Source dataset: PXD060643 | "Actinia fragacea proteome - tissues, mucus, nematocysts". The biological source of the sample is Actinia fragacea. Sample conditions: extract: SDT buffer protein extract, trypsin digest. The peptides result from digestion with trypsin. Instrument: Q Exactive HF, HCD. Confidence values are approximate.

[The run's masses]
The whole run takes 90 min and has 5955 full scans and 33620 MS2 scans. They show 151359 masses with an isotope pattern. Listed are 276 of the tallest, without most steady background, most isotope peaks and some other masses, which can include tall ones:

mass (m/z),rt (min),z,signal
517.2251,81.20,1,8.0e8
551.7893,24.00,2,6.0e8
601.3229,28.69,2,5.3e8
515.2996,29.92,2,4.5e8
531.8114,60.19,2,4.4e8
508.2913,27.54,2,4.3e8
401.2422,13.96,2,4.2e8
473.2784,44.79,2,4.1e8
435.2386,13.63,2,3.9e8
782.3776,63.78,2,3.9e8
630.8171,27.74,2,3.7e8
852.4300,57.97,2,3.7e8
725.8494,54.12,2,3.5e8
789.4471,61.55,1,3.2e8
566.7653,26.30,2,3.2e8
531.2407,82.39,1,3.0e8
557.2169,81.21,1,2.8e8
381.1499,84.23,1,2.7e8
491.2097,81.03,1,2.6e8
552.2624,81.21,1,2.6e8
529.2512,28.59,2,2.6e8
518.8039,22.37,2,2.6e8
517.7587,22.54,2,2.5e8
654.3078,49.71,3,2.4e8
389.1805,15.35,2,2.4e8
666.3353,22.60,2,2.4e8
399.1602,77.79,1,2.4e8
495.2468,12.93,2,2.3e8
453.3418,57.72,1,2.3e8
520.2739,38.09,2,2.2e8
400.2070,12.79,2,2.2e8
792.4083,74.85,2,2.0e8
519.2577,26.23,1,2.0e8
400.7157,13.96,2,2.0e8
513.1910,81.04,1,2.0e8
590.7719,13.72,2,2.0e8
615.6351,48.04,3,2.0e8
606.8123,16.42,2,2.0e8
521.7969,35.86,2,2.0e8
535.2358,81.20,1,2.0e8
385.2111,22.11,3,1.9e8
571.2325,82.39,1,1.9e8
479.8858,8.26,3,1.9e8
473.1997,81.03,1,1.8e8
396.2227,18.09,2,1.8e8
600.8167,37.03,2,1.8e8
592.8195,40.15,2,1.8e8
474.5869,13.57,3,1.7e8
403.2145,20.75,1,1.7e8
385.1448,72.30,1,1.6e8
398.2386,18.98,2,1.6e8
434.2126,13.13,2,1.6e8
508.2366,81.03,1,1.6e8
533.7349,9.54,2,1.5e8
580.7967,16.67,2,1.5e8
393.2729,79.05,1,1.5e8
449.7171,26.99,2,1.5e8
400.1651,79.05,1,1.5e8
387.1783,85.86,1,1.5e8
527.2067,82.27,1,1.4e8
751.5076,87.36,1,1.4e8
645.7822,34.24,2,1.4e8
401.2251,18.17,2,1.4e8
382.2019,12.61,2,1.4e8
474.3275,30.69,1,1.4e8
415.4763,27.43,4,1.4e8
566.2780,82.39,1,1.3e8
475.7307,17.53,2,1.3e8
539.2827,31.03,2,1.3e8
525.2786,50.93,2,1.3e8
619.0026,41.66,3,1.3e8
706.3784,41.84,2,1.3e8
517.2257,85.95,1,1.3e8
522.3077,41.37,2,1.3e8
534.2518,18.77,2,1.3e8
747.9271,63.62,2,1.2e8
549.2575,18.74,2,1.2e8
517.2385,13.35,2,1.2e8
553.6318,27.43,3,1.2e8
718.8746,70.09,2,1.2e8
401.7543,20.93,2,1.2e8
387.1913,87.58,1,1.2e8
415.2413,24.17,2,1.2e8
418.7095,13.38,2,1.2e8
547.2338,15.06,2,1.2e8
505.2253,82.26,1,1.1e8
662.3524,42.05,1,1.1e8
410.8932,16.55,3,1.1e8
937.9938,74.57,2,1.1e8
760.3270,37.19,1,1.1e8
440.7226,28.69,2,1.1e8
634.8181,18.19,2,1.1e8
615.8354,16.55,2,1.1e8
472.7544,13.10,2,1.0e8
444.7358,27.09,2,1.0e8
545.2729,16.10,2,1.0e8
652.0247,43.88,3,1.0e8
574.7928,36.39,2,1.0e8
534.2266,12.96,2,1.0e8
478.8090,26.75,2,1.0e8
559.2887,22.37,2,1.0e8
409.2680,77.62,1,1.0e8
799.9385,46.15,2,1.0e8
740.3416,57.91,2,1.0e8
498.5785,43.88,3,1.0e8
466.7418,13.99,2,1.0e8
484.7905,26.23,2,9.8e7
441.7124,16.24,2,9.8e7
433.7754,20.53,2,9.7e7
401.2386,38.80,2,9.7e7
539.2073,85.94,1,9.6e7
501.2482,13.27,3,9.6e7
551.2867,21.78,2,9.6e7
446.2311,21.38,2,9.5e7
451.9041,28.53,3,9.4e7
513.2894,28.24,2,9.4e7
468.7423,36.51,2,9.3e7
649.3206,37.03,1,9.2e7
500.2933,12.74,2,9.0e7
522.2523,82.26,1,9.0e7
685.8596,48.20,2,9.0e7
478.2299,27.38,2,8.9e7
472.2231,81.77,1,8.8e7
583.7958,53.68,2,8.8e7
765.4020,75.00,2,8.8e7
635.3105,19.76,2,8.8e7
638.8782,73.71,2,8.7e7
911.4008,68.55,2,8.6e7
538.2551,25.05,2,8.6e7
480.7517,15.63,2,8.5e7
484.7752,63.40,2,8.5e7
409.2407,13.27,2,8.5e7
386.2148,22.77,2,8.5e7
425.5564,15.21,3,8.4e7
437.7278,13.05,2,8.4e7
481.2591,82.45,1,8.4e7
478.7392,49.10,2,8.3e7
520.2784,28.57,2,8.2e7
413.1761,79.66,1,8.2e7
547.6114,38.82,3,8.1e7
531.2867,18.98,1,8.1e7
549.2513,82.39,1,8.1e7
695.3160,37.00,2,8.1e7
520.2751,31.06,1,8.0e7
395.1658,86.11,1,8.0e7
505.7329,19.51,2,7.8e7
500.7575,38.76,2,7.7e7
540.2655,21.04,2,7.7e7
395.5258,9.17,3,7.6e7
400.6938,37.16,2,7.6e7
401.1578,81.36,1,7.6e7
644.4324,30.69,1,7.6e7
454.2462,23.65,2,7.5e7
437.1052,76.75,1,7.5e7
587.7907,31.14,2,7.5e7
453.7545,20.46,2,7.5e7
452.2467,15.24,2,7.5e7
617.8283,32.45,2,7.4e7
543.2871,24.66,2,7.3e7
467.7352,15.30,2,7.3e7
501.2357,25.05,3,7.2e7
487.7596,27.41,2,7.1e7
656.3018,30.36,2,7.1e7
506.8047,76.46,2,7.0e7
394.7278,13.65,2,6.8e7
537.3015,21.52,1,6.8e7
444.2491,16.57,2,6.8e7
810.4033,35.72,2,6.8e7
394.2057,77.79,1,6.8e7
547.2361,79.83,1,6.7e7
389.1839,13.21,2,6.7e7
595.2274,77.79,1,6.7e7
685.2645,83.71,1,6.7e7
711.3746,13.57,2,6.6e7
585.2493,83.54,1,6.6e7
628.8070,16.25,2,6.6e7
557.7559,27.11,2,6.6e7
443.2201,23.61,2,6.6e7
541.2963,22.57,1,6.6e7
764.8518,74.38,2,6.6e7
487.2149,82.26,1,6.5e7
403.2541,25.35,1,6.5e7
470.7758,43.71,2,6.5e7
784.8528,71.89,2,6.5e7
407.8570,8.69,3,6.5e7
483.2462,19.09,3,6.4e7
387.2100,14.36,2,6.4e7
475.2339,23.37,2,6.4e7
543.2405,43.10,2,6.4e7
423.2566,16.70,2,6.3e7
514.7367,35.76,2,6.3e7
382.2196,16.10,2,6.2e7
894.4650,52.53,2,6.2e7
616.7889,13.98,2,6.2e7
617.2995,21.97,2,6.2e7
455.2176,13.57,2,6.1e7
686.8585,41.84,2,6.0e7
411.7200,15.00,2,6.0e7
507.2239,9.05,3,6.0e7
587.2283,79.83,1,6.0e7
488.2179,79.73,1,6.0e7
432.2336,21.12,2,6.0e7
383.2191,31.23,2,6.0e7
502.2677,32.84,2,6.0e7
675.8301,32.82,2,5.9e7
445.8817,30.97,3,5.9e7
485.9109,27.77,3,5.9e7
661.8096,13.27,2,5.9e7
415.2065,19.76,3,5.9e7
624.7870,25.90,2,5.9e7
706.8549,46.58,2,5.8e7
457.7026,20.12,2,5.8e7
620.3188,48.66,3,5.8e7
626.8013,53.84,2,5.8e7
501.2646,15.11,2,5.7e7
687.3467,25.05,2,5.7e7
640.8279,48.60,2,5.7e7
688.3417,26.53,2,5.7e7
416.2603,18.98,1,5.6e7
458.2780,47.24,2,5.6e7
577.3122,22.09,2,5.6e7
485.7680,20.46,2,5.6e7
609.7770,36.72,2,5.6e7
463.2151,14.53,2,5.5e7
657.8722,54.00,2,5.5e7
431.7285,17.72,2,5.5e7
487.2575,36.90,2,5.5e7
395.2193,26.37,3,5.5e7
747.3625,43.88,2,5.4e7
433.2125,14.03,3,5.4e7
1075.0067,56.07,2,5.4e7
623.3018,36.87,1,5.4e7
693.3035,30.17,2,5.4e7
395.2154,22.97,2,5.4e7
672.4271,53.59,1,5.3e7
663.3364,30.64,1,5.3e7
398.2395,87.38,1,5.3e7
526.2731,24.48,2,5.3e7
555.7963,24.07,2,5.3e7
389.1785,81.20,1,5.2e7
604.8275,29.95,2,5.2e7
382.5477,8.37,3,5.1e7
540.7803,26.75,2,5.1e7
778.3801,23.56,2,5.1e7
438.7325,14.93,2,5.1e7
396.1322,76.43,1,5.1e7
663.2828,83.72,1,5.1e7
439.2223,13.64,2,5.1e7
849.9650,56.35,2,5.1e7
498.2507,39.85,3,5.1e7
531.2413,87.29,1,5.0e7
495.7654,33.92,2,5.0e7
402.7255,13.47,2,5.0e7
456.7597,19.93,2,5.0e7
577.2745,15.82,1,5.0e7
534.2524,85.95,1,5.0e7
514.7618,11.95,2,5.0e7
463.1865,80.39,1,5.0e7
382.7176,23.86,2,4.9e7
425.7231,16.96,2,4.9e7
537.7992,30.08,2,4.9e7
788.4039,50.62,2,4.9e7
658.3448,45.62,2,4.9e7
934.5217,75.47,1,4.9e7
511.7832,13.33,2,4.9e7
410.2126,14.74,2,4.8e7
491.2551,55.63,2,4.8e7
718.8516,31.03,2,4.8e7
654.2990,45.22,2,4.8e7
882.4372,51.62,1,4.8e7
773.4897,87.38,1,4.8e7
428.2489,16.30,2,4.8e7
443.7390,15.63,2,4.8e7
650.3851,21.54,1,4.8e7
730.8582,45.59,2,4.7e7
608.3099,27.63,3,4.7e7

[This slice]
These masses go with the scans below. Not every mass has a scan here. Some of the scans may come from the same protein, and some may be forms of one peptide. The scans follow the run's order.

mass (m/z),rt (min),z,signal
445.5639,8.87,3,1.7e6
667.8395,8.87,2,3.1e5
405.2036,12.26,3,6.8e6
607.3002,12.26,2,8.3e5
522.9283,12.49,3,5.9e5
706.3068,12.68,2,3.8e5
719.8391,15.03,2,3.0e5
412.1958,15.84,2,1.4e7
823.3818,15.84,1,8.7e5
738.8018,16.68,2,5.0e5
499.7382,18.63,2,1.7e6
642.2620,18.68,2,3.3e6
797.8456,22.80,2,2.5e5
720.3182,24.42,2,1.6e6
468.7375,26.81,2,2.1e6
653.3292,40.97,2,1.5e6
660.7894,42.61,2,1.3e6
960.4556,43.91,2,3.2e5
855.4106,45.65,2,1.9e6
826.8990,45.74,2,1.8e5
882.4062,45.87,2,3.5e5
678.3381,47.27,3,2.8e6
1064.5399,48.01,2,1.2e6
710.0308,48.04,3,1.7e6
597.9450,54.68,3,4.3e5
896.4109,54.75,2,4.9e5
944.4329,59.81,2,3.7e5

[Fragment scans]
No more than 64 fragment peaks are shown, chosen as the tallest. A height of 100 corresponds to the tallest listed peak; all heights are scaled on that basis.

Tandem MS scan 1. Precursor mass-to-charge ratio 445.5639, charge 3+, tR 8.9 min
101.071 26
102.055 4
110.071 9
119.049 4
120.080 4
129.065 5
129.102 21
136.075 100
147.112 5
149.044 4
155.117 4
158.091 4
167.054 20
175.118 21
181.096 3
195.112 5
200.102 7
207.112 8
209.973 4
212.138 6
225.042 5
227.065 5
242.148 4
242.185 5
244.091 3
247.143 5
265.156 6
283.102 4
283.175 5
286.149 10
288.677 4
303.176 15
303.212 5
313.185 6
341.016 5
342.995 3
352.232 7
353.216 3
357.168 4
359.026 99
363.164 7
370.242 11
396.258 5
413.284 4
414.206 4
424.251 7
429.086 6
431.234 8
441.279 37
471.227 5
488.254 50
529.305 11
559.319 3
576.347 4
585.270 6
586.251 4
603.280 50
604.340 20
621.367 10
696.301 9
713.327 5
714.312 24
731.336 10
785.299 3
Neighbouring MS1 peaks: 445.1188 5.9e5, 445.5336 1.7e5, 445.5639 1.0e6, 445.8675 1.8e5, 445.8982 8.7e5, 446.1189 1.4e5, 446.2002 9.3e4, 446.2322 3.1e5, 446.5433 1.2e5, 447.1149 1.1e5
Interpreted peaks: {"136.075": "immonium Y", "488.254": "y4", "603.280": "y5", "441.279": "b4", "101.071": "immonium Q", "714.312": "y6-NH3", "175.118": "y1", "604.340": "b5", "303.176": "y2", "370.242": "b3", "731.336": "y6", "286.149": "y2-NH3", "431.234": "y3", "200.102": "int. QA", "363.164": "int. QAY", "352.232": "b3-H2O", "424.251": "b4-NH3", "313.185": "int. LQA", "585.270": "y5-H2O", "212.138": "b4-H2O++", "242.185": "b2", "713.327": "y6-H2O", "471.227": "y4-NH3", "586.251": "y5-NH3", "357.168": "y6-H2O++", "413.284": "a4", "414.206": "y3-NH3", "242.148": "int. LQ", "576.347": "a5", "158.091": "y1-NH3", "244.091": "int. QD", "353.216": "b3-NH3"}
Likeliest peptide: KLQAYQDGQQR
Reliability: 99%
Other possibilities: none
Source protein: Rootletin-like isoform X2 (LOC116290534, A0A6P8HLA1, Actinia tenebrosa)

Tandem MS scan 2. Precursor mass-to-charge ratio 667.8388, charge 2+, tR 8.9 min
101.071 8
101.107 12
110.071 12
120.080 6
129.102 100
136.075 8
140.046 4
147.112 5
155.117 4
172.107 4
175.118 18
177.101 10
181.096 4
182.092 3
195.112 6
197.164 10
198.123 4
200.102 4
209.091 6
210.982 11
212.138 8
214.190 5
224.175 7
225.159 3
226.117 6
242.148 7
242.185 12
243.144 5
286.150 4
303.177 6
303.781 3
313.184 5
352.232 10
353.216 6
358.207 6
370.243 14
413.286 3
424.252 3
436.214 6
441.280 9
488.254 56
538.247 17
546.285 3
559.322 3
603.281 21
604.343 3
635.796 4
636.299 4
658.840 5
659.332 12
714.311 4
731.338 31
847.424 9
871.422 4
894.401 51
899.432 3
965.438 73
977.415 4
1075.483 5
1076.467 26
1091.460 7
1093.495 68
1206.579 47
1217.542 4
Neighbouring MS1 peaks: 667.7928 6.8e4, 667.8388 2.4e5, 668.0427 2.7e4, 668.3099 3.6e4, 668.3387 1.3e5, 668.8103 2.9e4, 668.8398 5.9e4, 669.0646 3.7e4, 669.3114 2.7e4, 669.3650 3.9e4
Same neutral mass as scan 1, at another charge and at about the same time. Recurring here: scan 1's b3, b4, b5, y1, y2, y4, y5 and y6.
Interpreted peaks: {"965.438": "y8", "1093.495": "y9", "488.254": "y4", "894.401": "y7", "1206.579": "y10", "731.338": "y6", "1076.467": "y9-NH3", "603.281": "y5", "175.118": "y1", "538.247": "y9-H2O++", "370.243": "b3", "101.107": "a1", "659.332": "parent-NH3++", "242.185": "b2", "352.232": "b3-H2O", "847.424": "b7", "441.280": "b4", "136.075": "immonium Y", "101.071": "immonium Q", "242.148": "int. LQ", "224.175": "b2-H2O", "353.216": "b3-NH3", "303.177": "y2", "1075.483": "y9-H2O", "313.184": "int. LQA", "214.190": "a2", "658.840": "parent-H2O++", "286.150": "y2-NH3", "714.311": "y6-NH3", "200.102": "int. QA", "172.107": "int. QA-CO", "413.286": "a4", "225.159": "b2-NH3", "604.343": "b5", "424.252": "b4-NH3"}
Likeliest peptide: KLQAYQDGQQR
Reliability: 99%
Other possibilities: none
Source protein: Rootletin-like isoform X2 (LOC116290534, A0A6P8HLA1, Actinia tenebrosa)

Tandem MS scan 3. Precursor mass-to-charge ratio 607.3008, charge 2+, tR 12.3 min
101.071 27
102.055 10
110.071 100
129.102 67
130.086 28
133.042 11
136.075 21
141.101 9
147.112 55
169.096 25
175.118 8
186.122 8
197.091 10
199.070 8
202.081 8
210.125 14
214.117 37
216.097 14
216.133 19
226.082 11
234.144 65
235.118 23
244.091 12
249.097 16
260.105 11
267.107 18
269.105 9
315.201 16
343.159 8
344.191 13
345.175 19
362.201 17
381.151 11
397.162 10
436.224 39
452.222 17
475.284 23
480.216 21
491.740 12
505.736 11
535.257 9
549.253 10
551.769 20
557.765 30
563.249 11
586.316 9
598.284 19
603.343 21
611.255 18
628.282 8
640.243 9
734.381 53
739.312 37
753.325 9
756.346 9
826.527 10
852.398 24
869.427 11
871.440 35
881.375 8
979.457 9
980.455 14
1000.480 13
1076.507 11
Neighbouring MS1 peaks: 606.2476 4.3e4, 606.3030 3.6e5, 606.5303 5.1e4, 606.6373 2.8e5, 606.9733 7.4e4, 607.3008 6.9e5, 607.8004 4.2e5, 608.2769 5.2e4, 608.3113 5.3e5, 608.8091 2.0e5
Interpreted peaks: {"110.071": "immonium H", "129.102": "y1-H2O", "234.144": "y2", "147.112": "y1", "734.381": "y6", "436.224": "y7++", "214.117": "b2", "739.312": "b6", "871.440": "y7", "557.765": "y9++", "130.086": "y1-NH3", "101.071": "immonium Q", "852.398": "b7", "475.284": "y4", "480.216": "b4", "603.343": "y5", "345.175": "y3-NH3", "216.133": "y2-H2O", "611.255": "b5", "267.107": "int. EH", "452.222": "a4", "362.201": "y3", "249.097": "int. EH-H2O", "980.455": "b8", "216.097": "int. QS", "1000.480": "y8", "344.191": "y3-H2O", "491.740": "y8-H2O++", "244.091": "int. NE", "226.082": "int. NE-H2O", "260.105": "int. MQ", "381.151": "int. NEH", "397.162": "int. HMQ", "197.091": "b2-NH3", "102.055": "immonium E", "549.253": "y9-NH3++", "269.105": "int. HM", "586.316": "y5-NH3", "343.159": "b3", "186.122": "a2"}
Likeliest peptide: VNEHMQLQSK
Reliability: 99%
Other possibilities: none
Source protein: Rootletin-like isoform X2 (LOC116290534, A0A6P8HLA1, Actinia tenebrosa)

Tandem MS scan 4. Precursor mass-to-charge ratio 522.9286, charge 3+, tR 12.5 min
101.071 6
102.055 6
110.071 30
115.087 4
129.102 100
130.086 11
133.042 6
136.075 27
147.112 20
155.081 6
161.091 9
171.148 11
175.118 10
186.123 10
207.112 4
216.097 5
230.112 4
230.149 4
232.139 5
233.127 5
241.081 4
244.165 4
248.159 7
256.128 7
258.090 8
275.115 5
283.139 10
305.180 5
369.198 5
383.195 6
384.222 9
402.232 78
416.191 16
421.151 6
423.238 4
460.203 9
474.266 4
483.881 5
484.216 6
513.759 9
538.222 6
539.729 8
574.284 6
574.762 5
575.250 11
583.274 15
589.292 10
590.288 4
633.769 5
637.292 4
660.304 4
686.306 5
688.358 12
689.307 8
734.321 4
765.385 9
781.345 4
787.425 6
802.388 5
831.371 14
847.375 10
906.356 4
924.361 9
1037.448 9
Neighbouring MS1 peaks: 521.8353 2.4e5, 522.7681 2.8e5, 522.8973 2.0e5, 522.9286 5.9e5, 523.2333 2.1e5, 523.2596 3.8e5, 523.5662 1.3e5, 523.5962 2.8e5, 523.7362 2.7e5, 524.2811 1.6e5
Interpreted peaks: {"129.102": "y1-H2O", "402.232": "y4", "110.071": "immonium H", "147.112": "y1", "583.274": "b10++", "130.086": "y1-NH3", "765.385": "b6", "384.222": "y4-H2O", "689.307": "y7", "248.159": "y2", "256.128": "int. PGT", "101.071": "immonium Q", "383.195": "b6++", "574.284": "y6", "102.055": "immonium E", "574.762": "b10-NH3++", "305.180": "y3", "802.388": "y8", "230.149": "y2-H2O"}
Likeliest peptide: KLEEQHLN(+0.98)GDPGTK
Reliability: 99%
Other possibilities: none
Source protein: Rootletin-like isoform X2 (LOC116290534, A0A6P8HLA1, Actinia tenebrosa)

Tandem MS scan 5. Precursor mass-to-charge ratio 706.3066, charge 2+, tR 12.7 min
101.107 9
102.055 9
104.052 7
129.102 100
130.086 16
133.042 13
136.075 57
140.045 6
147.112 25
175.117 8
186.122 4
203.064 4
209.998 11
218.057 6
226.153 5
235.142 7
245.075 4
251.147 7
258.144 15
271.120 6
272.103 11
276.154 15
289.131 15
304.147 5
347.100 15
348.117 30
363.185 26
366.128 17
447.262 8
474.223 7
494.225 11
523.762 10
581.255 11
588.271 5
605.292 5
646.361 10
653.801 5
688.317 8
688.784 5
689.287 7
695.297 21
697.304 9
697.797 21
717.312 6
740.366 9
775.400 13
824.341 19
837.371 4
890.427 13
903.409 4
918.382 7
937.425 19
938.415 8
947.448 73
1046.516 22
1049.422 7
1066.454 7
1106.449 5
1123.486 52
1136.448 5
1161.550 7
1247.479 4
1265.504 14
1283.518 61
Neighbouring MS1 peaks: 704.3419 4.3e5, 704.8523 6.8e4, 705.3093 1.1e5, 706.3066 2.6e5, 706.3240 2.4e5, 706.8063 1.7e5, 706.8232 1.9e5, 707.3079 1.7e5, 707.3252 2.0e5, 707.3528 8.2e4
Interpreted peaks: {"129.102": "y1-H2O", "1283.518": "y11", "1123.486": "y10", "348.117": "int. MSE", "363.185": "y3", "147.112": "y1", "697.797": "parent-NH3++", "695.297": "y6", "937.425": "y8", "824.341": "y7", "130.086": "y1-NH3", "276.154": "y2", "347.100": "int. C(+57.02)GE", "258.144": "y2-H2O", "289.131": "b2", "1265.504": "b11", "133.042": "immonium C(cam)", "272.103": "b2-NH3", "581.255": "y5", "494.225": "y4", "101.107": "a1", "102.055": "immonium E", "697.304": "parent-H2O++", "104.052": "immonium M", "1066.454": "y9", "918.382": "b8", "1049.422": "b9", "717.312": "b6", "271.120": "b2-H2O", "218.057": "int. C(+57.02)G", "1106.449": "y10-NH3", "1136.448": "b10", "588.271": "b5", "1247.479": "b11-H2O"}
Likeliest peptide: KC(+57.02)GELENSMSEK
Reliability: 90%
Other possibilities: none
Source protein: Rootletin-like isoform X2 (LOC116290534, A0A6P8HLA1, Actinia tenebrosa)

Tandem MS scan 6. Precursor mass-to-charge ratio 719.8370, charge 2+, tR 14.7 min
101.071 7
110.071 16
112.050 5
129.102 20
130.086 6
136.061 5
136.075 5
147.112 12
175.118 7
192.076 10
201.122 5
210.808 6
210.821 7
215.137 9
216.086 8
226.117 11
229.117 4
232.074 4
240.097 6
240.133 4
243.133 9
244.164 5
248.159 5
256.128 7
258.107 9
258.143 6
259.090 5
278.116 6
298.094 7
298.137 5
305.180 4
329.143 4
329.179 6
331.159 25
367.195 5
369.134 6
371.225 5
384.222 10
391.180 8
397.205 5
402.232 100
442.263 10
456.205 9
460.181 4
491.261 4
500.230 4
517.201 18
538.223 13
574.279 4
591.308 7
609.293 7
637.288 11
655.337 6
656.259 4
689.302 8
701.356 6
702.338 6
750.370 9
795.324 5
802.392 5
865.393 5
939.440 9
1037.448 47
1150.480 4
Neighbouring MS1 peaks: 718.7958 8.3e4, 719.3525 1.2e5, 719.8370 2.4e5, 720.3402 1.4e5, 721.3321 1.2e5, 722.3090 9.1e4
Against scan 4, this peptide measures about 128.10 Da lighter. Shared peaks include that scan's y1, y2, y3, y4, y6, y7 and y8. Shifted by that mass: that scan's b6 to 637.288 (b5 here).
Interpreted peaks: {"402.232": "y4", "1037.448": "b9", "129.102": "y1-H2O", "110.071": "immonium H", "147.112": "y1", "637.288": "b5", "384.222": "y4-H2O", "215.137": "a2", "258.107": "int. EQ", "939.440": "y9", "243.133": "b2", "750.370": "b6", "689.302": "y7", "609.293": "a5", "256.128": "int. PGT", "101.071": "immonium Q", "240.097": "int. EQ-H2O", "130.086": "y1-NH3", "865.393": "b7", "201.122": "int. LN(+0.98)-CO", "259.090": "int. EE", "248.159": "y2", "802.392": "y8", "305.180": "y3", "229.117": "int. LN(+0.98)", "574.279": "y6", "500.230": "b4"}
Likeliest peptide: LEEQHLN(+0.98)GDPGTK
Reliability: 90%
Other possibilities: none
Source protein: Rootletin-like isoform X2 (LOC116290534, A0A6P8HLA1, Actinia tenebrosa)

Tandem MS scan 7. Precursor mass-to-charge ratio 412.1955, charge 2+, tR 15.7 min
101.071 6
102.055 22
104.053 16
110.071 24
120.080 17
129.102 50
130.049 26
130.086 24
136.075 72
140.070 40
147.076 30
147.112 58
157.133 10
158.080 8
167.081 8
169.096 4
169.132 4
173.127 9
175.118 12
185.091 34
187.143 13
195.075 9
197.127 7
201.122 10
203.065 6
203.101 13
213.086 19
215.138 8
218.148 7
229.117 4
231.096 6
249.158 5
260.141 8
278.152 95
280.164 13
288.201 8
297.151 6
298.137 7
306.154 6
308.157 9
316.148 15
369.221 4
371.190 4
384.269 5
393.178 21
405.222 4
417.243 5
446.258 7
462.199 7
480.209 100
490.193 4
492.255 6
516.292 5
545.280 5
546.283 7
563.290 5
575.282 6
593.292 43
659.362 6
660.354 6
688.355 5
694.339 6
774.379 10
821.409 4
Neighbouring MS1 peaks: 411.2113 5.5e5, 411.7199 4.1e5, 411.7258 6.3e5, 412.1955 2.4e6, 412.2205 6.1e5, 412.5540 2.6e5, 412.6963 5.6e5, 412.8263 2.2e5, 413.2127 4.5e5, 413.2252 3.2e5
Interpreted peaks: {"480.209": "y4", "278.152": "y2", "147.112": "y1", "129.102": "y1-H2O", "593.292": "y5", "130.086": "y1-NH3", "102.055": "a1", "393.178": "y3", "213.086": "b2-H2O", "104.053": "immonium M", "316.148": "int. LSD", "187.143": "int. TL-CO", "203.101": "a2", "201.122": "int. LS", "173.127": "int. LS-CO", "260.141": "y2-H2O", "215.138": "int. TL", "462.199": "y4-H2O", "298.137": "int. LSD-H2O", "197.127": "int. TL-H2O", "694.339": "y6", "575.282": "y5-H2O", "297.151": "y5++", "203.065": "int. SD", "231.096": "b2"}
Likeliest peptide: ETLSDMK
Reliability: 99%
Other possibilities: none
Source protein: Rootletin-like isoform X2 (LOC116290534, A0A6P8HLA1, Actinia tenebrosa)

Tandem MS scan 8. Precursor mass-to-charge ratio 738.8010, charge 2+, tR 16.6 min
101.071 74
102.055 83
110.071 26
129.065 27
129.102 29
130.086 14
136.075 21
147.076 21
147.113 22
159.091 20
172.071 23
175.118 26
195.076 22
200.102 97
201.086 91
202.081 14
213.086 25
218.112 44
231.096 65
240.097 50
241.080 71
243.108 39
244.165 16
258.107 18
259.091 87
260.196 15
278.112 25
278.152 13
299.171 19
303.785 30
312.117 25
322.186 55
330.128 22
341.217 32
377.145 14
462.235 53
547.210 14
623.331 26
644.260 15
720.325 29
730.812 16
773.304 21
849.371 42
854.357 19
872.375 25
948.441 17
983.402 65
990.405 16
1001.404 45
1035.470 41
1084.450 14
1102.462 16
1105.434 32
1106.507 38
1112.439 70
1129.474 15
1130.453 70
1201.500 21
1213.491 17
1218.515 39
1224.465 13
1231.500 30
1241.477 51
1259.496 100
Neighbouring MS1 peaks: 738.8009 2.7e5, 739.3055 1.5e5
Interpreted peaks: {"1259.496": "b10", "200.102": "y2-H2O", "201.086": "y2-NH3", "259.091": "b2", "102.055": "a1", "101.071": "immonium Q", "241.080": "b2-H2O", "1130.453": "b9", "1112.439": "b9-H2O", "231.096": "a2", "983.402": "b8-H2O", "1241.477": "b10-H2O", "240.097": "int. EQ-H2O", "1001.404": "b8", "218.112": "y2", "1218.515": "y10", "1105.434": "y9", "1231.500": "a10", "872.375": "b7", "330.128": "y3-NH3", "1201.500": "y10-NH3", "854.357": "b7-H2O", "258.107": "int. EQ", "990.405": "y8", "1102.462": "a9"}
Likeliest peptide: EELDNRDEEEQA
Reliability: 90%
Other possibilities: none
Source protein: Rootletin-like isoform X2 (LOC116290534, A0A6P8HLA1, Actinia tenebrosa)

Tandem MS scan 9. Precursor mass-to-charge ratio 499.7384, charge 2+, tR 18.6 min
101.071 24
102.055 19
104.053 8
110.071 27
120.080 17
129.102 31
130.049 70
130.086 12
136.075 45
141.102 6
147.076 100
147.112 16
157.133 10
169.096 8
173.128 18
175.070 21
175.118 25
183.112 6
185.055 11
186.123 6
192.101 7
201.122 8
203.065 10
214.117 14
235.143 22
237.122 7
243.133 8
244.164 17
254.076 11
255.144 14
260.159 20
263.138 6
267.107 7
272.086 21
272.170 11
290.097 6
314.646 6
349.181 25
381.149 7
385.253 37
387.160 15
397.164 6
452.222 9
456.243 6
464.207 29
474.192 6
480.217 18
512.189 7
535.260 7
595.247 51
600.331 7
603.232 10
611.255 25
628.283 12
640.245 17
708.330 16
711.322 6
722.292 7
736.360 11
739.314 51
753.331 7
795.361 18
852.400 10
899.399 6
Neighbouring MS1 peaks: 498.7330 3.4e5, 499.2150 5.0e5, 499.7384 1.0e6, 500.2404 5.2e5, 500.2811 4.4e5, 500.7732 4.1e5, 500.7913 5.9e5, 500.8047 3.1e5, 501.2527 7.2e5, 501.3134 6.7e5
Compared with scan 3, the neutral mass is about 215.12 Da lighter. Recurring here: scan 3's b2, b4, b5, b6 and b7. Shifted by that mass: that scan's y3 to 147.076 (y1 here), y4 to 260.159 (y2 here).
Interpreted peaks: {"147.076": "y1", "130.049": "y1-NH3", "739.314": "b6", "110.071": "immonium H", "611.255": "b5", "101.071": "immonium Q", "260.159": "y2", "102.055": "immonium E", "480.217": "b4", "214.117": "b2", "852.400": "b7", "452.222": "a4", "104.053": "immonium M", "243.133": "y2-NH3", "512.189": "int. NEHM", "722.292": "b6-NH3", "381.149": "int. NEH", "397.164": "int. HMQ", "186.123": "a2", "899.399": "y7", "711.322": "a6"}
Likeliest peptide: VNEHMQLQ
Reliability: 99%
Other possibilities: none
Source protein: Rootletin-like isoform X2 (LOC116290534, A0A6P8HLA1, Actinia tenebrosa)

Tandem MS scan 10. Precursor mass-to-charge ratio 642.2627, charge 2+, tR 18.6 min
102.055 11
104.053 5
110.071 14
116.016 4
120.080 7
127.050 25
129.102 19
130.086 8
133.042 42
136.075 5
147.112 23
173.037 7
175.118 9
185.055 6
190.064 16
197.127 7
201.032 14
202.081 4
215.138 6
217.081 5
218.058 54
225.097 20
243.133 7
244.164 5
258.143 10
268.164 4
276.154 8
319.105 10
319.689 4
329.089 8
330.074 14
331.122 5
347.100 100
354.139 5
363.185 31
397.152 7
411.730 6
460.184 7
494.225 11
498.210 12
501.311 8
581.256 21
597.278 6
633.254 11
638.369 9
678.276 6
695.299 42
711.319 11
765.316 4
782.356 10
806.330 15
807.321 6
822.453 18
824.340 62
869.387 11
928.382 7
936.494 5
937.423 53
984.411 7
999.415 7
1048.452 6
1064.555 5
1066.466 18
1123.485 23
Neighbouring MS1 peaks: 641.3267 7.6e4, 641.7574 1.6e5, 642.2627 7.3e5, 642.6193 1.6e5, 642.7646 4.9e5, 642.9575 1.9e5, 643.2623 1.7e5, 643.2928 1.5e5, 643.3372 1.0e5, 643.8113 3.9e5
Relative to scan 5, the neutral mass is about 128.09 Da lighter. Shared peaks include that scan's y3, y4, y5, y6, y7, y8, y9 and y10. Shifted by that mass: that scan's b5 to 460.184 (b4 here).
Interpreted peaks: {"347.100": "b3", "824.340": "y7", "218.058": "b2", "937.423": "y8", "133.042": "a1", "695.299": "y6", "363.185": "y3", "147.112": "y1", "1123.485": "y10", "581.256": "y5", "129.102": "y1-H2O", "1066.466": "y9", "190.064": "a2", "806.330": "y7-H2O", "102.055": "immonium E", "633.254": "parent-H2O++", "494.225": "y4", "258.143": "y2-H2O", "319.105": "a3", "329.089": "b3-H2O", "276.154": "y2", "130.086": "y1-NH3", "460.184": "b4", "243.133": "int. EL", "807.321": "y7-NH3", "678.276": "y6-NH3", "1048.452": "y9-H2O", "215.138": "int. EL-CO", "104.053": "immonium M", "331.122": "int. ENS", "217.081": "int. SE", "202.081": "int. NS"}
Likeliest peptide: C(+57.02)GELENSMSEK
Reliability: 99%
Other possibilities: none
Source protein: Rootletin-like isoform X2 (LOC116290534, A0A6P8HLA1, Actinia tenebrosa)

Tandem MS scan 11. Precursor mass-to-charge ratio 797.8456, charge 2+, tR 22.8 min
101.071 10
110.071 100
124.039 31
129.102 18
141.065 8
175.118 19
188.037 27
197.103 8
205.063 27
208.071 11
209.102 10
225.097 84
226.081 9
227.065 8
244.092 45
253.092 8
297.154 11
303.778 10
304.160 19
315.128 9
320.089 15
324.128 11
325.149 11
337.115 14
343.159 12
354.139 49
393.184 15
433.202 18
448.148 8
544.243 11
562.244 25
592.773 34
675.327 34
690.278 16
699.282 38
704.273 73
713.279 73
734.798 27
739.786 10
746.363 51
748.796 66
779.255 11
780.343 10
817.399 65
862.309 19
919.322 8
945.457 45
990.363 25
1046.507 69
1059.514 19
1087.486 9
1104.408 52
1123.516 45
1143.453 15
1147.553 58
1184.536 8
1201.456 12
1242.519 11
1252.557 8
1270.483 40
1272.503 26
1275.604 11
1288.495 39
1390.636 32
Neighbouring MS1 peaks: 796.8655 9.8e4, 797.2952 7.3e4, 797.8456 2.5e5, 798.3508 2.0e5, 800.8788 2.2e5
Interpreted peaks: {"1046.507": "y9", "817.399": "y7", "1147.553": "y10", "746.363": "y6", "945.457": "y8", "675.327": "y5", "1390.636": "y12", "205.063": "b2", "562.244": "y4", "304.160": "y2", "175.118": "y1", "433.202": "y3", "320.089": "b3", "1275.604": "y11", "101.071": "immonium Q", "448.148": "b4", "141.065": "b2-CH4SO"}
Likeliest peptide: GM(+15.99)DQTTQAALEEER
Reliability: 90%
Other possibilities: none
Source protein: Rootletin-like isoform X2 (LOC116290534, A0A6P8HLA1, Actinia tenebrosa)

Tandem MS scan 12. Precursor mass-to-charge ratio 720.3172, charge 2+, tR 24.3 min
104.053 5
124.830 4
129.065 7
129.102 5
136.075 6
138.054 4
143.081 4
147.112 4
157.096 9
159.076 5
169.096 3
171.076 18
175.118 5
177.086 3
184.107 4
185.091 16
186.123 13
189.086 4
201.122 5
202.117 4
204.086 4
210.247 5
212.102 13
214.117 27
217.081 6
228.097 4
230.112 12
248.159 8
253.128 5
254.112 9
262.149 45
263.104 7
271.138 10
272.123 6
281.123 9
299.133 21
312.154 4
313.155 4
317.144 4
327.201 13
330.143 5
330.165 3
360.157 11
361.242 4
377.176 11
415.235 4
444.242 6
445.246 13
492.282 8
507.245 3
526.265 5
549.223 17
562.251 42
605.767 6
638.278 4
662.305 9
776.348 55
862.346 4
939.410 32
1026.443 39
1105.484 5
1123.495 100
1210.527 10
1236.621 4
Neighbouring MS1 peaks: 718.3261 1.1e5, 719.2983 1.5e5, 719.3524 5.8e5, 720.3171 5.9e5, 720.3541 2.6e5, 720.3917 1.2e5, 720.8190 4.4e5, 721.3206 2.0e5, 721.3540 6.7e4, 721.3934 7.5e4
Interpreted peaks: {"1123.495": "y11", "776.348": "y8", "262.149": "y2", "562.251": "y11++", "1026.443": "y10", "939.410": "y9", "299.133": "b4-H2O", "171.076": "int. TS-H2O", "549.223": "y5", "185.091": "int. SP", "212.102": "b3-H2O", "230.112": "b3", "377.176": "y3", "1210.527": "y12", "254.112": "int. SPS-H2O", "662.305": "y6", "157.096": "int. SP-CO", "129.065": "b2", "605.767": "y12++", "272.123": "int. SPS", "136.075": "immonium Y", "1105.484": "y11-H2O", "159.076": "int. GT", "175.118": "y1", "202.117": "a3", "189.086": "int. TS", "317.144": "b4"}
Likeliest peptide: AGTSPSYGGLGDDSR
Reliability: 99%
Other possibilities: none
Source protein: Rootletin-like isoform X2 (LOC116290534, A0A6P8HLA1, Actinia tenebrosa)

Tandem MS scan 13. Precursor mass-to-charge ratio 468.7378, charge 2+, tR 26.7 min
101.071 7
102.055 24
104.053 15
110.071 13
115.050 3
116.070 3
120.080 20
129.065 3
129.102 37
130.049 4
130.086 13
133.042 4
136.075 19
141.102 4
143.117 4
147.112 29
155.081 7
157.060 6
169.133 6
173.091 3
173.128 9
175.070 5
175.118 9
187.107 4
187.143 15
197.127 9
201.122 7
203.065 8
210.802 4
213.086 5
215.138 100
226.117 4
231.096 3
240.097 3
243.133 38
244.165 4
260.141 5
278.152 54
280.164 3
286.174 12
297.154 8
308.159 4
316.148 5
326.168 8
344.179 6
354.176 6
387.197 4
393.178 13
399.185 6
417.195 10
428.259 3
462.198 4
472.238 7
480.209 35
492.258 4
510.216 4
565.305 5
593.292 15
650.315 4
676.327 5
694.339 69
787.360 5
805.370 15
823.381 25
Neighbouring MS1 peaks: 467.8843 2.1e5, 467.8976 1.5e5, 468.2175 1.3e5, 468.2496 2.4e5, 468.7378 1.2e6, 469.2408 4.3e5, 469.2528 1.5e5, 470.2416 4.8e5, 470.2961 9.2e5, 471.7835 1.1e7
Against scan 7, the neutral mass is about 113.08 Da heavier. Recurring here: scan 7's y1, y2, y3, y4, y5 and y6. Moved by the same mass: scan 7's b2 to 344.179 (b3 here).
Interpreted peaks: {"215.138": "a2", "694.339": "y6", "278.152": "y2", "243.133": "b2", "129.102": "y1-H2O", "480.209": "y4", "147.112": "y1", "823.381": "y7", "102.055": "immonium E", "104.053": "immonium M", "805.370": "y7-H2O", "593.292": "y5", "130.086": "y1-NH3", "393.178": "y3", "417.195": "int. TLSD", "173.128": "int. LS-CO", "326.168": "b3-H2O", "203.065": "int. SD", "201.122": "int. LS", "344.179": "b3", "175.070": "int. SD-CO", "316.148": "int. LSD", "213.086": "int. ET-H2O", "260.141": "y2-H2O", "676.327": "y6-H2O", "462.198": "y4-H2O", "231.096": "int. ET"}
Likeliest peptide: LETLSDMK
Reliability: 99%
Other possibilities: none
Source protein: Rootletin-like isoform X2 (LOC116290534, A0A6P8HLA1, Actinia tenebrosa)

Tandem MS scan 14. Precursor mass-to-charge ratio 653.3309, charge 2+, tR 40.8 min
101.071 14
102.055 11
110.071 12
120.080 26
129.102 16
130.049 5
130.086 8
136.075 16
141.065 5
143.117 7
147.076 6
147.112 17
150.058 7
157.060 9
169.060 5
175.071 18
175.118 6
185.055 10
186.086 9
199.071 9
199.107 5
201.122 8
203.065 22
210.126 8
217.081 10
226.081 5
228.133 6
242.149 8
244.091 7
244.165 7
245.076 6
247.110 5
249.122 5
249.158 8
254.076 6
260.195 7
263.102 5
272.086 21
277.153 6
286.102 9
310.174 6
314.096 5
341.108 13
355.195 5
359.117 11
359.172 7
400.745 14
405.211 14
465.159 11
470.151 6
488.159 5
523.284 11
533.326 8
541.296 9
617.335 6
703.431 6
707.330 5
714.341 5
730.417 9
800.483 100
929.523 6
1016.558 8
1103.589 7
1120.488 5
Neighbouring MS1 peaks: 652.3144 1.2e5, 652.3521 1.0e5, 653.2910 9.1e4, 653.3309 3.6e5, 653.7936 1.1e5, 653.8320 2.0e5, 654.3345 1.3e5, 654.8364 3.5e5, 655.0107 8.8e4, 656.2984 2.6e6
Interpreted peaks: {"800.483": "y8", "203.065": "b2", "272.086": "b3-H2O", "175.071": "a2", "147.112": "y1", "129.102": "y1-H2O", "400.745": "y8++", "359.117": "b4-H2O", "102.055": "immonium E", "185.055": "b2-H2O", "217.081": "int. SE", "541.296": "int. PGLSSV", "199.071": "int. SE-H2O", "533.326": "y5", "130.086": "y1-NH3", "201.122": "int. LS", "1016.558": "y10", "260.195": "y2", "1103.589": "y11", "703.431": "y7", "929.523": "y9", "355.195": "int. PGLS", "488.159": "b5-H2O"}
Likeliest peptide: DSSSEPGLSSVIK
Reliability: 99%
Other possibilities: none
Source protein: Rootletin-like isoform X2 (LOC116290534, A0A6P8HLA1, Actinia tenebrosa)

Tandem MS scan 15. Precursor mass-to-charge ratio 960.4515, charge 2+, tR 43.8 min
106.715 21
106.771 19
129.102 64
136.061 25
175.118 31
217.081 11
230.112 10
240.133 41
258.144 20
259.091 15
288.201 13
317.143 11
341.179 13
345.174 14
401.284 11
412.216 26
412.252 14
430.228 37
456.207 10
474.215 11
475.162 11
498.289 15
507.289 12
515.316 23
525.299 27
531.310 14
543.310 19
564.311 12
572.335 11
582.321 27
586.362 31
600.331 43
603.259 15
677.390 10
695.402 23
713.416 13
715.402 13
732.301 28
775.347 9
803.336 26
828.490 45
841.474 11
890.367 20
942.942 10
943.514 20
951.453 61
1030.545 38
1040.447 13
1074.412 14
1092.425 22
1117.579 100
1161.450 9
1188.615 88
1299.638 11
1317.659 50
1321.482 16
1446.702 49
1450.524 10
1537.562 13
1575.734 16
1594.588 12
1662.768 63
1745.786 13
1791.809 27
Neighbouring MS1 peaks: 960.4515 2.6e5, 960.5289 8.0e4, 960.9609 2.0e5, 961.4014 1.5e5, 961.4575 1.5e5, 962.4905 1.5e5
Interpreted peaks: {"1117.579": "y10", "1188.615": "y11", "1662.768": "y15", "951.453": "parent-H2O++", "1317.659": "y12", "1446.702": "y13", "828.490": "y7", "240.133": "b2-H2O", "1030.545": "y9", "175.118": "y1", "586.362": "y5", "732.301": "b6", "1791.809": "y16", "803.336": "b7", "1092.425": "b10", "258.144": "b2", "943.514": "y8", "890.367": "b8", "1575.734": "y14", "603.259": "b5", "259.091": "int. EE", "345.174": "b3", "1074.412": "b10-H2O", "412.252": "int. NALI", "1745.786": "b16", "288.201": "y2", "715.402": "y6", "1299.638": "y12-H2O", "401.284": "y3", "474.215": "b4", "217.081": "int. ES", "475.162": "int. ESEE", "456.207": "b4-H2O", "775.347": "a7"}
Likeliest peptide: KESEEEASSDLENALIR
Reliability: 90%
Other possibilities: none
Source protein: Rootletin-like isoform X2 (LOC116290534, A0A6P8HLA1, Actinia tenebrosa)

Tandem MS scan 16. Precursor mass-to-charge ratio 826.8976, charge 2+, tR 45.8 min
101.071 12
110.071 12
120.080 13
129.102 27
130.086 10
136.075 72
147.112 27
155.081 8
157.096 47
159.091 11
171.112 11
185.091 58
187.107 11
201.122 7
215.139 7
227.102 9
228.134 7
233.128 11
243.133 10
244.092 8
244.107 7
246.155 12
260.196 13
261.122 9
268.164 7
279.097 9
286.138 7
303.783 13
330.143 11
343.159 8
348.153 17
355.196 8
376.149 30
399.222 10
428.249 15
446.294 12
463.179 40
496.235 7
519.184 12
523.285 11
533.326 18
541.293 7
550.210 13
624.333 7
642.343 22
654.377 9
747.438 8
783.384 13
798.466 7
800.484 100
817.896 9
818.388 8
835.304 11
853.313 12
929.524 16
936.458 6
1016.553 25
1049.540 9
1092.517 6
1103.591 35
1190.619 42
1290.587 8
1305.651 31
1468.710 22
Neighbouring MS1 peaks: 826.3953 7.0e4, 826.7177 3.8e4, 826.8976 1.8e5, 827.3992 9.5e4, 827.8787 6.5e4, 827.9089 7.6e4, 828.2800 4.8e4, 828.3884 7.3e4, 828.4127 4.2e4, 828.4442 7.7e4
Compared with scan 14, the neutral mass is about 347.13 Da heavier. Shared peaks include scan 14's y1, y2, y5, y8, y9, y10 and y11. Moved by the same mass: that scan's b2 to 550.210 (b5 here).
Interpreted peaks: {"800.484": "y8", "136.075": "immonium Y", "185.091": "b2", "157.096": "a2", "1190.619": "y12", "463.179": "b4", "1103.591": "y11", "1305.651": "y13", "376.149": "int. PYD", "129.102": "y1-H2O", "147.112": "y1", "1016.553": "y10", "1468.710": "y14", "533.326": "y5", "348.153": "b3", "929.524": "y9", "783.384": "y15++", "260.196": "y2", "550.210": "b5", "446.294": "y4", "853.313": "b8", "233.128": "int. PY-CO", "330.143": "b3-H2O", "187.107": "int. SV", "171.112": "int. GL", "835.304": "b8-H2O", "130.086": "y1-NH3", "279.097": "int. YD", "261.122": "int. PY", "817.896": "parent-H2O++", "227.102": "int. EP", "155.081": "int. PG", "818.388": "parent-NH3++", "355.196": "int. PGLS", "541.293": "int. PGLSSV", "201.122": "int. LS", "268.164": "int. PGL"}
Likeliest peptide: SPYDSSSEPGLSSVIK
Reliability: 99%
Other possibilities: none
Source protein: Rootletin-like isoform X2 (LOC116290534, A0A6P8HLA1, Actinia tenebrosa)

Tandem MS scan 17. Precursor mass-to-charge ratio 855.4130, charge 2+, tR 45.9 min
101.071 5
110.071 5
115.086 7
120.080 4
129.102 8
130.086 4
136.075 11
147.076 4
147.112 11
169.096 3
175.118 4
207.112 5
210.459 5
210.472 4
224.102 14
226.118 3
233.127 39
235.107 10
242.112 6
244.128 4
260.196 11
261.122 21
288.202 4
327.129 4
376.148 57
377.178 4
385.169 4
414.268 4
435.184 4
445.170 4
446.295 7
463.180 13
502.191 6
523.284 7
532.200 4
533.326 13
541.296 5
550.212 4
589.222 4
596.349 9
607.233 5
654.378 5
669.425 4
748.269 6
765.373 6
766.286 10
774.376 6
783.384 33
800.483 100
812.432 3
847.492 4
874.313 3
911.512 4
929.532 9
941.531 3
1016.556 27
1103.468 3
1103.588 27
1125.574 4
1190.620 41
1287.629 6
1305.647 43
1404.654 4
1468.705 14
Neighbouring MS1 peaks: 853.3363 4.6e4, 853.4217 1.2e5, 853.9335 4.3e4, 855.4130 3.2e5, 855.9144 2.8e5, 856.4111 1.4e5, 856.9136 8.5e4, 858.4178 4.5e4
Against scan 16, this peptide measures about 57.03 Da heavier. The peaks in common include that scan's y8, y9, y10, y11, y12, y13, y14 and y15++. Shifted by that mass: that scan's b5 to 607.233 (b6 here).
Interpreted peaks: {"800.483": "y8", "376.148": "int. PYD", "1305.647": "y13", "1190.620": "y12", "233.127": "int. PY-CO", "783.384": "y15++", "1016.556": "y10", "1103.588": "y11", "261.122": "int. PY", "1468.705": "y14", "224.102": "b3-H2O", "533.326": "y5", "463.180": "int. SPYD", "260.196": "y2", "136.075": "immonium Y", "147.112": "y1", "929.532": "y9", "129.102": "y1-H2O", "446.295": "y4", "1287.629": "y13-H2O", "502.191": "b5-H2O", "774.376": "y15-H2O++", "242.112": "b3", "541.296": "int. PGLSSV", "607.233": "b6", "911.512": "y9-H2O", "130.086": "y1-NH3", "550.212": "int. PYDSS", "589.222": "b6-H2O"}
Likeliest peptide: GSPYDSSSEPGLSSVIK
Reliability: 99%
Other possibilities: none
Source protein: Rootletin-like isoform X2 (LOC116290534, A0A6P8HLA1, Actinia tenebrosa)

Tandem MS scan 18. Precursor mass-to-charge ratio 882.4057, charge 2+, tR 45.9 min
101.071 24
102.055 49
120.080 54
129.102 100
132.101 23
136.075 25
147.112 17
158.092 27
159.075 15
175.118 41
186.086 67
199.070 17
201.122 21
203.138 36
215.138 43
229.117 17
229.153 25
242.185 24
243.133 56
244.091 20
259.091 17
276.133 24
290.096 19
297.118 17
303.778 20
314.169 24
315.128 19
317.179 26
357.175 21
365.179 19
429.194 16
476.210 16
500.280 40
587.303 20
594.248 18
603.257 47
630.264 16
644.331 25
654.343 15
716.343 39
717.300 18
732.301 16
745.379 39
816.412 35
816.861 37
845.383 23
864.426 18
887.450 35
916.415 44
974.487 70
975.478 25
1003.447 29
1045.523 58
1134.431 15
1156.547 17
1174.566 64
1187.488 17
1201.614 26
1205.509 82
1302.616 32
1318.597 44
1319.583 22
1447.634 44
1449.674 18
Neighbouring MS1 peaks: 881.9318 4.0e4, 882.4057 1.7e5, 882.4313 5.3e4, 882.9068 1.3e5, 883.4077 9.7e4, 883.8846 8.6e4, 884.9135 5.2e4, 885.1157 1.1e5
Interpreted peaks: {"1205.509": "b11", "102.055": "immonium E", "603.257": "b11++", "916.415": "b8", "1447.634": "b13", "1318.597": "b12", "716.343": "b6", "816.861": "b15++", "203.138": "y2", "1003.447": "b9", "317.179": "y3", "242.185": "b2", "845.383": "b7", "132.101": "y1", "357.175": "int. LEN", "587.303": "b5", "290.096": "int. SSD", "315.128": "int. ENA", "594.248": "b11-H2O++", "297.118": "int. ENA-H2O", "1187.488": "b11-H2O", "429.194": "y4-NH3"}
Likeliest peptide: LKESEEEASSDLENAL
Reliability: 99%
Other possibilities: none
Source protein: Rootletin-like isoform X2 (LOC116290534, A0A6P8HLA1, Actinia tenebrosa)

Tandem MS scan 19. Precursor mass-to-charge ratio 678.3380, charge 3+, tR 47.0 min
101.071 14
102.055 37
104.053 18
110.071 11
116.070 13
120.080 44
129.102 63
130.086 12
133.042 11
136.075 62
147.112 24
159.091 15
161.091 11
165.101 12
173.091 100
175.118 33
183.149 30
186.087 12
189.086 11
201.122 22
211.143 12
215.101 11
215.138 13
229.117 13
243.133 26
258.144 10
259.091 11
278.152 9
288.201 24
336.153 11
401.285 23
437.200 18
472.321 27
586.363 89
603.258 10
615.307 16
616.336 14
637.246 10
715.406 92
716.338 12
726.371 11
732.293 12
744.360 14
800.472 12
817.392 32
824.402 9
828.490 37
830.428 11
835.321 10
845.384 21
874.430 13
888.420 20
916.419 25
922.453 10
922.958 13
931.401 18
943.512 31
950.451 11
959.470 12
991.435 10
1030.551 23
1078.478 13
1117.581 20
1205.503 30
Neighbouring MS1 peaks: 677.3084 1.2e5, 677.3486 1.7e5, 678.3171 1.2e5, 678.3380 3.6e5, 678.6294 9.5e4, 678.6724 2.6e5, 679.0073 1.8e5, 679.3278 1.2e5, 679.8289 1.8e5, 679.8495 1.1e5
Compared with scan 15, this peptide measures about 113.10 Da heavier. Shared peaks include that scan's y2, y3, y5, y6, y7, y8, y9 and y10. Moved by the same mass: that scan's b7 to 916.419 (b8 here), b10 to 1205.503 (b11 here).
Interpreted peaks: {"715.406": "y6", "586.363": "y5", "828.490": "y7", "102.055": "immonium E", "175.118": "y1", "817.392": "a7", "943.512": "y8", "1205.503": "b11", "472.321": "y4", "916.419": "b8", "288.201": "y2", "401.285": "y3", "1030.551": "y9", "845.384": "b7", "1117.581": "y10", "888.420": "a8", "716.338": "b6", "603.258": "b11++"}
Likeliest peptide: LKESEEEASSDLENALIR
Reliability: 98%
Other possibilities: none
Source protein: Rootletin-like isoform X2 (LOC116290534, A0A6P8HLA1, Actinia tenebrosa)

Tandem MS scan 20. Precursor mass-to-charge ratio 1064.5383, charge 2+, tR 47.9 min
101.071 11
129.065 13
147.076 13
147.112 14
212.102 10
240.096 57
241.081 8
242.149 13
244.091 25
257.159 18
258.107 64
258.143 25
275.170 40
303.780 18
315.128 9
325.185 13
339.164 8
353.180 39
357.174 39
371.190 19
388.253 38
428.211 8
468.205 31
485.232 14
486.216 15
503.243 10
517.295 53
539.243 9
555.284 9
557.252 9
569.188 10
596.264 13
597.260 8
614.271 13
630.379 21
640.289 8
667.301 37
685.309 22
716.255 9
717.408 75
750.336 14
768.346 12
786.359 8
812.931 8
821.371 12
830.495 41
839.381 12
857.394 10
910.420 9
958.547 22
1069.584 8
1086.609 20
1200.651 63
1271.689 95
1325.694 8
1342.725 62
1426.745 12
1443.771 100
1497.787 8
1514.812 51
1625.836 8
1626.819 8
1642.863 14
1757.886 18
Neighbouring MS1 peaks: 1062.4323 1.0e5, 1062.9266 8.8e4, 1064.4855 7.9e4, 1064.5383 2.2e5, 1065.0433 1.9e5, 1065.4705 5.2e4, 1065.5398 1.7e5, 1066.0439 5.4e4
Interpreted peaks: {"1443.771": "y13", "1271.689": "y11", "717.408": "y6", "258.107": "b2", "1200.651": "y10", "1342.725": "y12", "240.096": "b2-H2O", "517.295": "y4", "1514.812": "y14", "830.495": "y7", "275.170": "y2", "357.174": "int. QLD", "353.180": "b3-H2O", "388.253": "y3", "667.301": "b6-H2O", "468.205": "b4-H2O", "244.091": "int. DQ", "258.143": "y2-NH3", "958.547": "y8", "685.309": "b6", "630.379": "y5", "1086.609": "y9", "371.190": "b3", "1757.886": "y16", "257.159": "y2-H2O", "486.216": "b4", "1642.863": "y15", "485.232": "int. QLDQ", "147.112": "y1", "242.149": "int. QL", "596.264": "b5-H2O", "614.271": "b5", "839.381": "b8-H2O", "1426.745": "y13-NH3", "768.346": "b7-H2O", "101.071": "immonium Q", "857.394": "b8", "315.128": "int. DQA", "910.420": "b9-H2O", "1497.787": "y14-NH3", "1325.694": "y12-NH3", "241.081": "b2-NH3", "1625.836": "y15-NH3", "428.211": "int. LDQA", "812.931": "y15-H2O++", "1069.584": "y9-NH3", "786.359": "b7"}
Likeliest peptide: EQLDQATAANQQLSLEIQK
Reliability: 90%
Other possibilities: none
Source protein: Rootletin-like isoform X2 (LOC116290534, A0A6P8HLA1, Actinia tenebrosa)

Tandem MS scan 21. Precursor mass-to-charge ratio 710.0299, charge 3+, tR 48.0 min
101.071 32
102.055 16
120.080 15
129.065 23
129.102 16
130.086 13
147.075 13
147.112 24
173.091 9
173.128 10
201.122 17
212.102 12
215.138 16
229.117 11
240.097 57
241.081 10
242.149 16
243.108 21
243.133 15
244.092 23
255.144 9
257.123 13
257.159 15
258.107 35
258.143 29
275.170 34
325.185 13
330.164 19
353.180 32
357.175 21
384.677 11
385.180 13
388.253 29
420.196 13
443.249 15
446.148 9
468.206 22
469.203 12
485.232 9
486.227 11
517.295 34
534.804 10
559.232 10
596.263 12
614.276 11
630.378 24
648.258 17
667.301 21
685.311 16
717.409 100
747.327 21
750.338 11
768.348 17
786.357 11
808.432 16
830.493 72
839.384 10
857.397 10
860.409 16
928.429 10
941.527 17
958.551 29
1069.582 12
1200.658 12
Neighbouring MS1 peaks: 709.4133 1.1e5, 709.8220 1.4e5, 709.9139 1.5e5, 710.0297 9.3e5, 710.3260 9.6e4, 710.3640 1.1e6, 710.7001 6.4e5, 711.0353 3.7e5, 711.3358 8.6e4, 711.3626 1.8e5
Same neutral mass as scan 20, in a different charge state and at about the same time. The peaks in common include scan 20's y2, y3, y4, y5, y6, y7, y8 and y10.
Interpreted peaks: {"717.409": "y6", "830.493": "y7", "240.097": "b2-H2O", "258.107": "b2", "275.170": "y2", "517.295": "y4", "353.180": "b3-H2O", "101.071": "immonium Q", "258.143": "y2-NH3", "388.253": "y3", "958.551": "y8", "630.378": "y5", "147.112": "y1", "244.092": "int. DQ", "468.206": "b4-H2O", "667.301": "b6-H2O", "243.108": "int. NQ", "357.175": "int. QLD", "330.164": "int. SLE", "941.527": "y8-NH3", "768.348": "b7-H2O", "201.122": "int. LS", "242.149": "int. QL", "102.055": "a1", "129.102": "y1-H2O", "685.311": "b6", "215.138": "int. LE-CO", "257.159": "y2-H2O", "243.133": "int. LE", "443.249": "int. LSLE", "130.086": "y1-NH3", "385.180": "int. AANQ", "257.123": "int. QQ", "1200.658": "y10", "1069.582": "y9-NH3", "596.263": "b5-H2O", "786.357": "b7", "614.276": "b5", "229.117": "int. LD", "241.081": "b2-NH3", "839.384": "b8-H2O", "173.128": "int. LS-CO", "928.429": "b9", "534.804": "y9-H2O++", "857.397": "b8", "173.091": "int. AT", "485.232": "int. QLDQ"}
Likeliest peptide: EQLDQATAANQQLSLEIQK
Reliability: 99%
Other possibilities: none
Source protein: Rootletin-like isoform X2 (LOC116290534, A0A6P8HLA1, Actinia tenebrosa)

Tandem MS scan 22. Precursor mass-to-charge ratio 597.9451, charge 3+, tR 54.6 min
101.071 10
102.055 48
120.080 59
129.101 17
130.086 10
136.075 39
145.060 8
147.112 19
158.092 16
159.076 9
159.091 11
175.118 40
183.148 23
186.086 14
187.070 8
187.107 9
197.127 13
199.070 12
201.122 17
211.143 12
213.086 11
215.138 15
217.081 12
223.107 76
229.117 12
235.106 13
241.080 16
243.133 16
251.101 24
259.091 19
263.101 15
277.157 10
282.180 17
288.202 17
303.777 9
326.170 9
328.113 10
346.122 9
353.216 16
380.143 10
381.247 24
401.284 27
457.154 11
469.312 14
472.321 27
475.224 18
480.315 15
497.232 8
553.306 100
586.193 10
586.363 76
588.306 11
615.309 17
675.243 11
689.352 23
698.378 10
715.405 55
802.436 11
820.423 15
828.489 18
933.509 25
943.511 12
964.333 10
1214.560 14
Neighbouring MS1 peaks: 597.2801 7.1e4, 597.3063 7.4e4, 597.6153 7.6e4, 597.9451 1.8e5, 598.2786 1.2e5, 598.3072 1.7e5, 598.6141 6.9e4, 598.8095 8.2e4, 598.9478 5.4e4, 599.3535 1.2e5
Against scan 15, this peptide measures about 128.07 Da lighter. The peaks in common include that scan's y1, y2, y3, y5, y6, y7 and y8. Shifted by that mass: scan 15's b10 to 964.333 (b9 here).
Interpreted peaks: {"586.363": "y5", "715.405": "y6", "102.055": "a1", "175.118": "y1", "401.284": "y3", "472.321": "y4", "828.489": "y7", "288.202": "y2", "158.092": "y1-NH3", "217.081": "b2", "943.511": "y8", "199.070": "b2-H2O", "675.243": "b6", "457.154": "b4-H2O", "328.113": "b3-H2O", "586.193": "b5-H2O", "964.333": "b9", "698.378": "y6-NH3", "346.122": "b3"}
Likeliest peptide: ESEEEASSDLENALIR
Reliability: 99%
Other possibilities: none
Source protein: Rootletin-like isoform X2 (LOC116290534, A0A6P8HLA1, Actinia tenebrosa)

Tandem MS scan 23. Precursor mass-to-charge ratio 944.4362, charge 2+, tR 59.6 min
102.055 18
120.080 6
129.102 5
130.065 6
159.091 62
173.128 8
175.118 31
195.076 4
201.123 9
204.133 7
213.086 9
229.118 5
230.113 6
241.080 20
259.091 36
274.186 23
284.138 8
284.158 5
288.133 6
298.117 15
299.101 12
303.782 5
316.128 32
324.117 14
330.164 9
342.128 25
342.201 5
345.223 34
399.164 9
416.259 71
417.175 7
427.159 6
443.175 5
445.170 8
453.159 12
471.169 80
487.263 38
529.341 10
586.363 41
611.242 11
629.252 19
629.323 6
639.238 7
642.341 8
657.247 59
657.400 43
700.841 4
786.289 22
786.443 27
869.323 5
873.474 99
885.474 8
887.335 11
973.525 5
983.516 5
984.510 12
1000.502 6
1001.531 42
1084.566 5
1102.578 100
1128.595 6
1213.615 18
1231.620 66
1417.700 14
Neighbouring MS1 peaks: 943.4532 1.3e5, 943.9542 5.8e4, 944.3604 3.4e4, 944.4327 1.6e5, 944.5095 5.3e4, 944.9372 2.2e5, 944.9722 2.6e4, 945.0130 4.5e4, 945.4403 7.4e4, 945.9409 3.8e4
Interpreted peaks: {"1102.578": "y11", "873.474": "y9", "471.169": "b4", "416.259": "y4", "1231.620": "y12", "159.091": "immonium W", "657.247": "b5", "657.400": "y7", "1001.531": "y10", "586.363": "y6", "259.091": "int. EE", "345.223": "y3", "316.128": "int. EW", "175.118": "y1", "786.443": "y8", "342.128": "b3", "274.186": "y2", "786.289": "b6", "241.080": "int. EE-H2O", "629.252": "a5", "1213.615": "y12-H2O", "102.055": "immonium E", "298.117": "int. EW-H2O", "1417.700": "y13", "324.117": "b3-H2O", "453.159": "b4-H2O", "984.510": "y10-NH3", "887.335": "b7", "529.341": "y5", "213.086": "b2", "399.164": "int. WET-H2O", "445.170": "int. EEW", "417.175": "int. WET", "639.238": "b5-H2O", "288.133": "int. EW-CO", "427.159": "int. EEW-H2O", "230.113": "int. TQ", "983.516": "y10-H2O", "1084.566": "y11-H2O", "443.175": "a4", "869.323": "b7-H2O", "700.841": "y13-NH3++", "195.076": "b2-H2O"}
Likeliest peptide: (-17.03)-QTEEWETQSEAGIAAVR
Reliability: 99%
Other possibilities: none
Source protein: Rootletin-like isoform X2 (LOC116290534, A0A6P8HLA1, Actinia tenebrosa)

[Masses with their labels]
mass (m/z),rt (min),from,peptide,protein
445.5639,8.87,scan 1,KLQAYQDGQQR,Rootletin-like isoform X2 (A0A6P8HLA1)
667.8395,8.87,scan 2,KLQAYQDGQQR,Rootletin-like isoform X2 (A0A6P8HLA1)
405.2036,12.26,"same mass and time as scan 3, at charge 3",VNEHMQLQSK,Rootletin-like isoform X2 (A0A6P8HLA1)
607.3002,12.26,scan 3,VNEHMQLQSK,Rootletin-like isoform X2 (A0A6P8HLA1)
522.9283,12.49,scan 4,KLEEQHLN(+0.98)GDPGTK,Rootletin-like isoform X2 (A0A6P8HLA1)
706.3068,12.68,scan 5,KC(+57.02)GELENSMSEK,Rootletin-like isoform X2 (A0A6P8HLA1)
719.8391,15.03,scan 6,LEEQHLN(+0.98)GDPGTK,Rootletin-like isoform X2 (A0A6P8HLA1)
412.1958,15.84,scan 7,ETLSDMK,Rootletin-like isoform X2 (A0A6P8HLA1)
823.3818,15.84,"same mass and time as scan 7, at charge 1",ETLSDMK,Rootletin-like isoform X2 (A0A6P8HLA1)
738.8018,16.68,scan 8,EELDNRDEEEQA,Rootletin-like isoform X2 (A0A6P8HLA1)
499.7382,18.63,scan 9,VNEHMQLQ,Rootletin-like isoform X2 (A0A6P8HLA1)
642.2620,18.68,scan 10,C(+57.02)GELENSMSEK,Rootletin-like isoform X2 (A0A6P8HLA1)
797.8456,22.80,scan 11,GM(+15.99)DQTTQAALEEER,Rootletin-like isoform X2 (A0A6P8HLA1)
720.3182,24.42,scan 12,AGTSPSYGGLGDDSR,Rootletin-like isoform X2 (A0A6P8HLA1)
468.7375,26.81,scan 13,LETLSDMK,Rootletin-like isoform X2 (A0A6P8HLA1)
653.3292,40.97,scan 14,DSSSEPGLSSVIK,Rootletin-like isoform X2 (A0A6P8HLA1)
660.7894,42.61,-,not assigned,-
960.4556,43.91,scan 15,KESEEEASSDLENALIR,Rootletin-like isoform X2 (A0A6P8HLA1)
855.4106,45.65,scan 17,GSPYDSSSEPGLSSVIK,Rootletin-like isoform X2 (A0A6P8HLA1)
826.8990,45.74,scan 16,SPYDSSSEPGLSSVIK,Rootletin-like isoform X2 (A0A6P8HLA1)
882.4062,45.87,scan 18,LKESEEEASSDLENAL,Rootletin-like isoform X2 (A0A6P8HLA1)
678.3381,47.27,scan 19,LKESEEEASSDLENALIR,Rootletin-like isoform X2 (A0A6P8HLA1)
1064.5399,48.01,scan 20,EQLDQATAANQQLSLEIQK,Rootletin-like isoform X2 (A0A6P8HLA1)
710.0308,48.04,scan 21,EQLDQATAANQQLSLEIQK,Rootletin-like isoform X2 (A0A6P8HLA1)
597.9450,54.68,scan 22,ESEEEASSDLENALIR,Rootletin-like isoform X2 (A0A6P8HLA1)
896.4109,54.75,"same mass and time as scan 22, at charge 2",ESEEEASSDLENALIR,Rootletin-like isoform X2 (A0A6P8HLA1)
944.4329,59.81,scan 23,(-17.03)-QTEEWETQSEAGIAAVR,Rootletin-like isoform X2 (A0A6P8HLA1)

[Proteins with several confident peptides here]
- Scans 1, 2, 3, 4, 5, 6, 7, 8, 9, 10, 11, 12, 13, 14, 15, 16, 17, 18, 19, 20, 21, 22 and 23: 21 peptides of Rootletin-like isoform X2 (LOC116290534, A0A6P8HLA1, Actinia tenebrosa). These scans cover residues 6-36, 59-73, 167-177, 195-206, 231-248, 268-286, 296-307, 368-381, 395-404, 416-423 and 454-470 of its 2150 residues.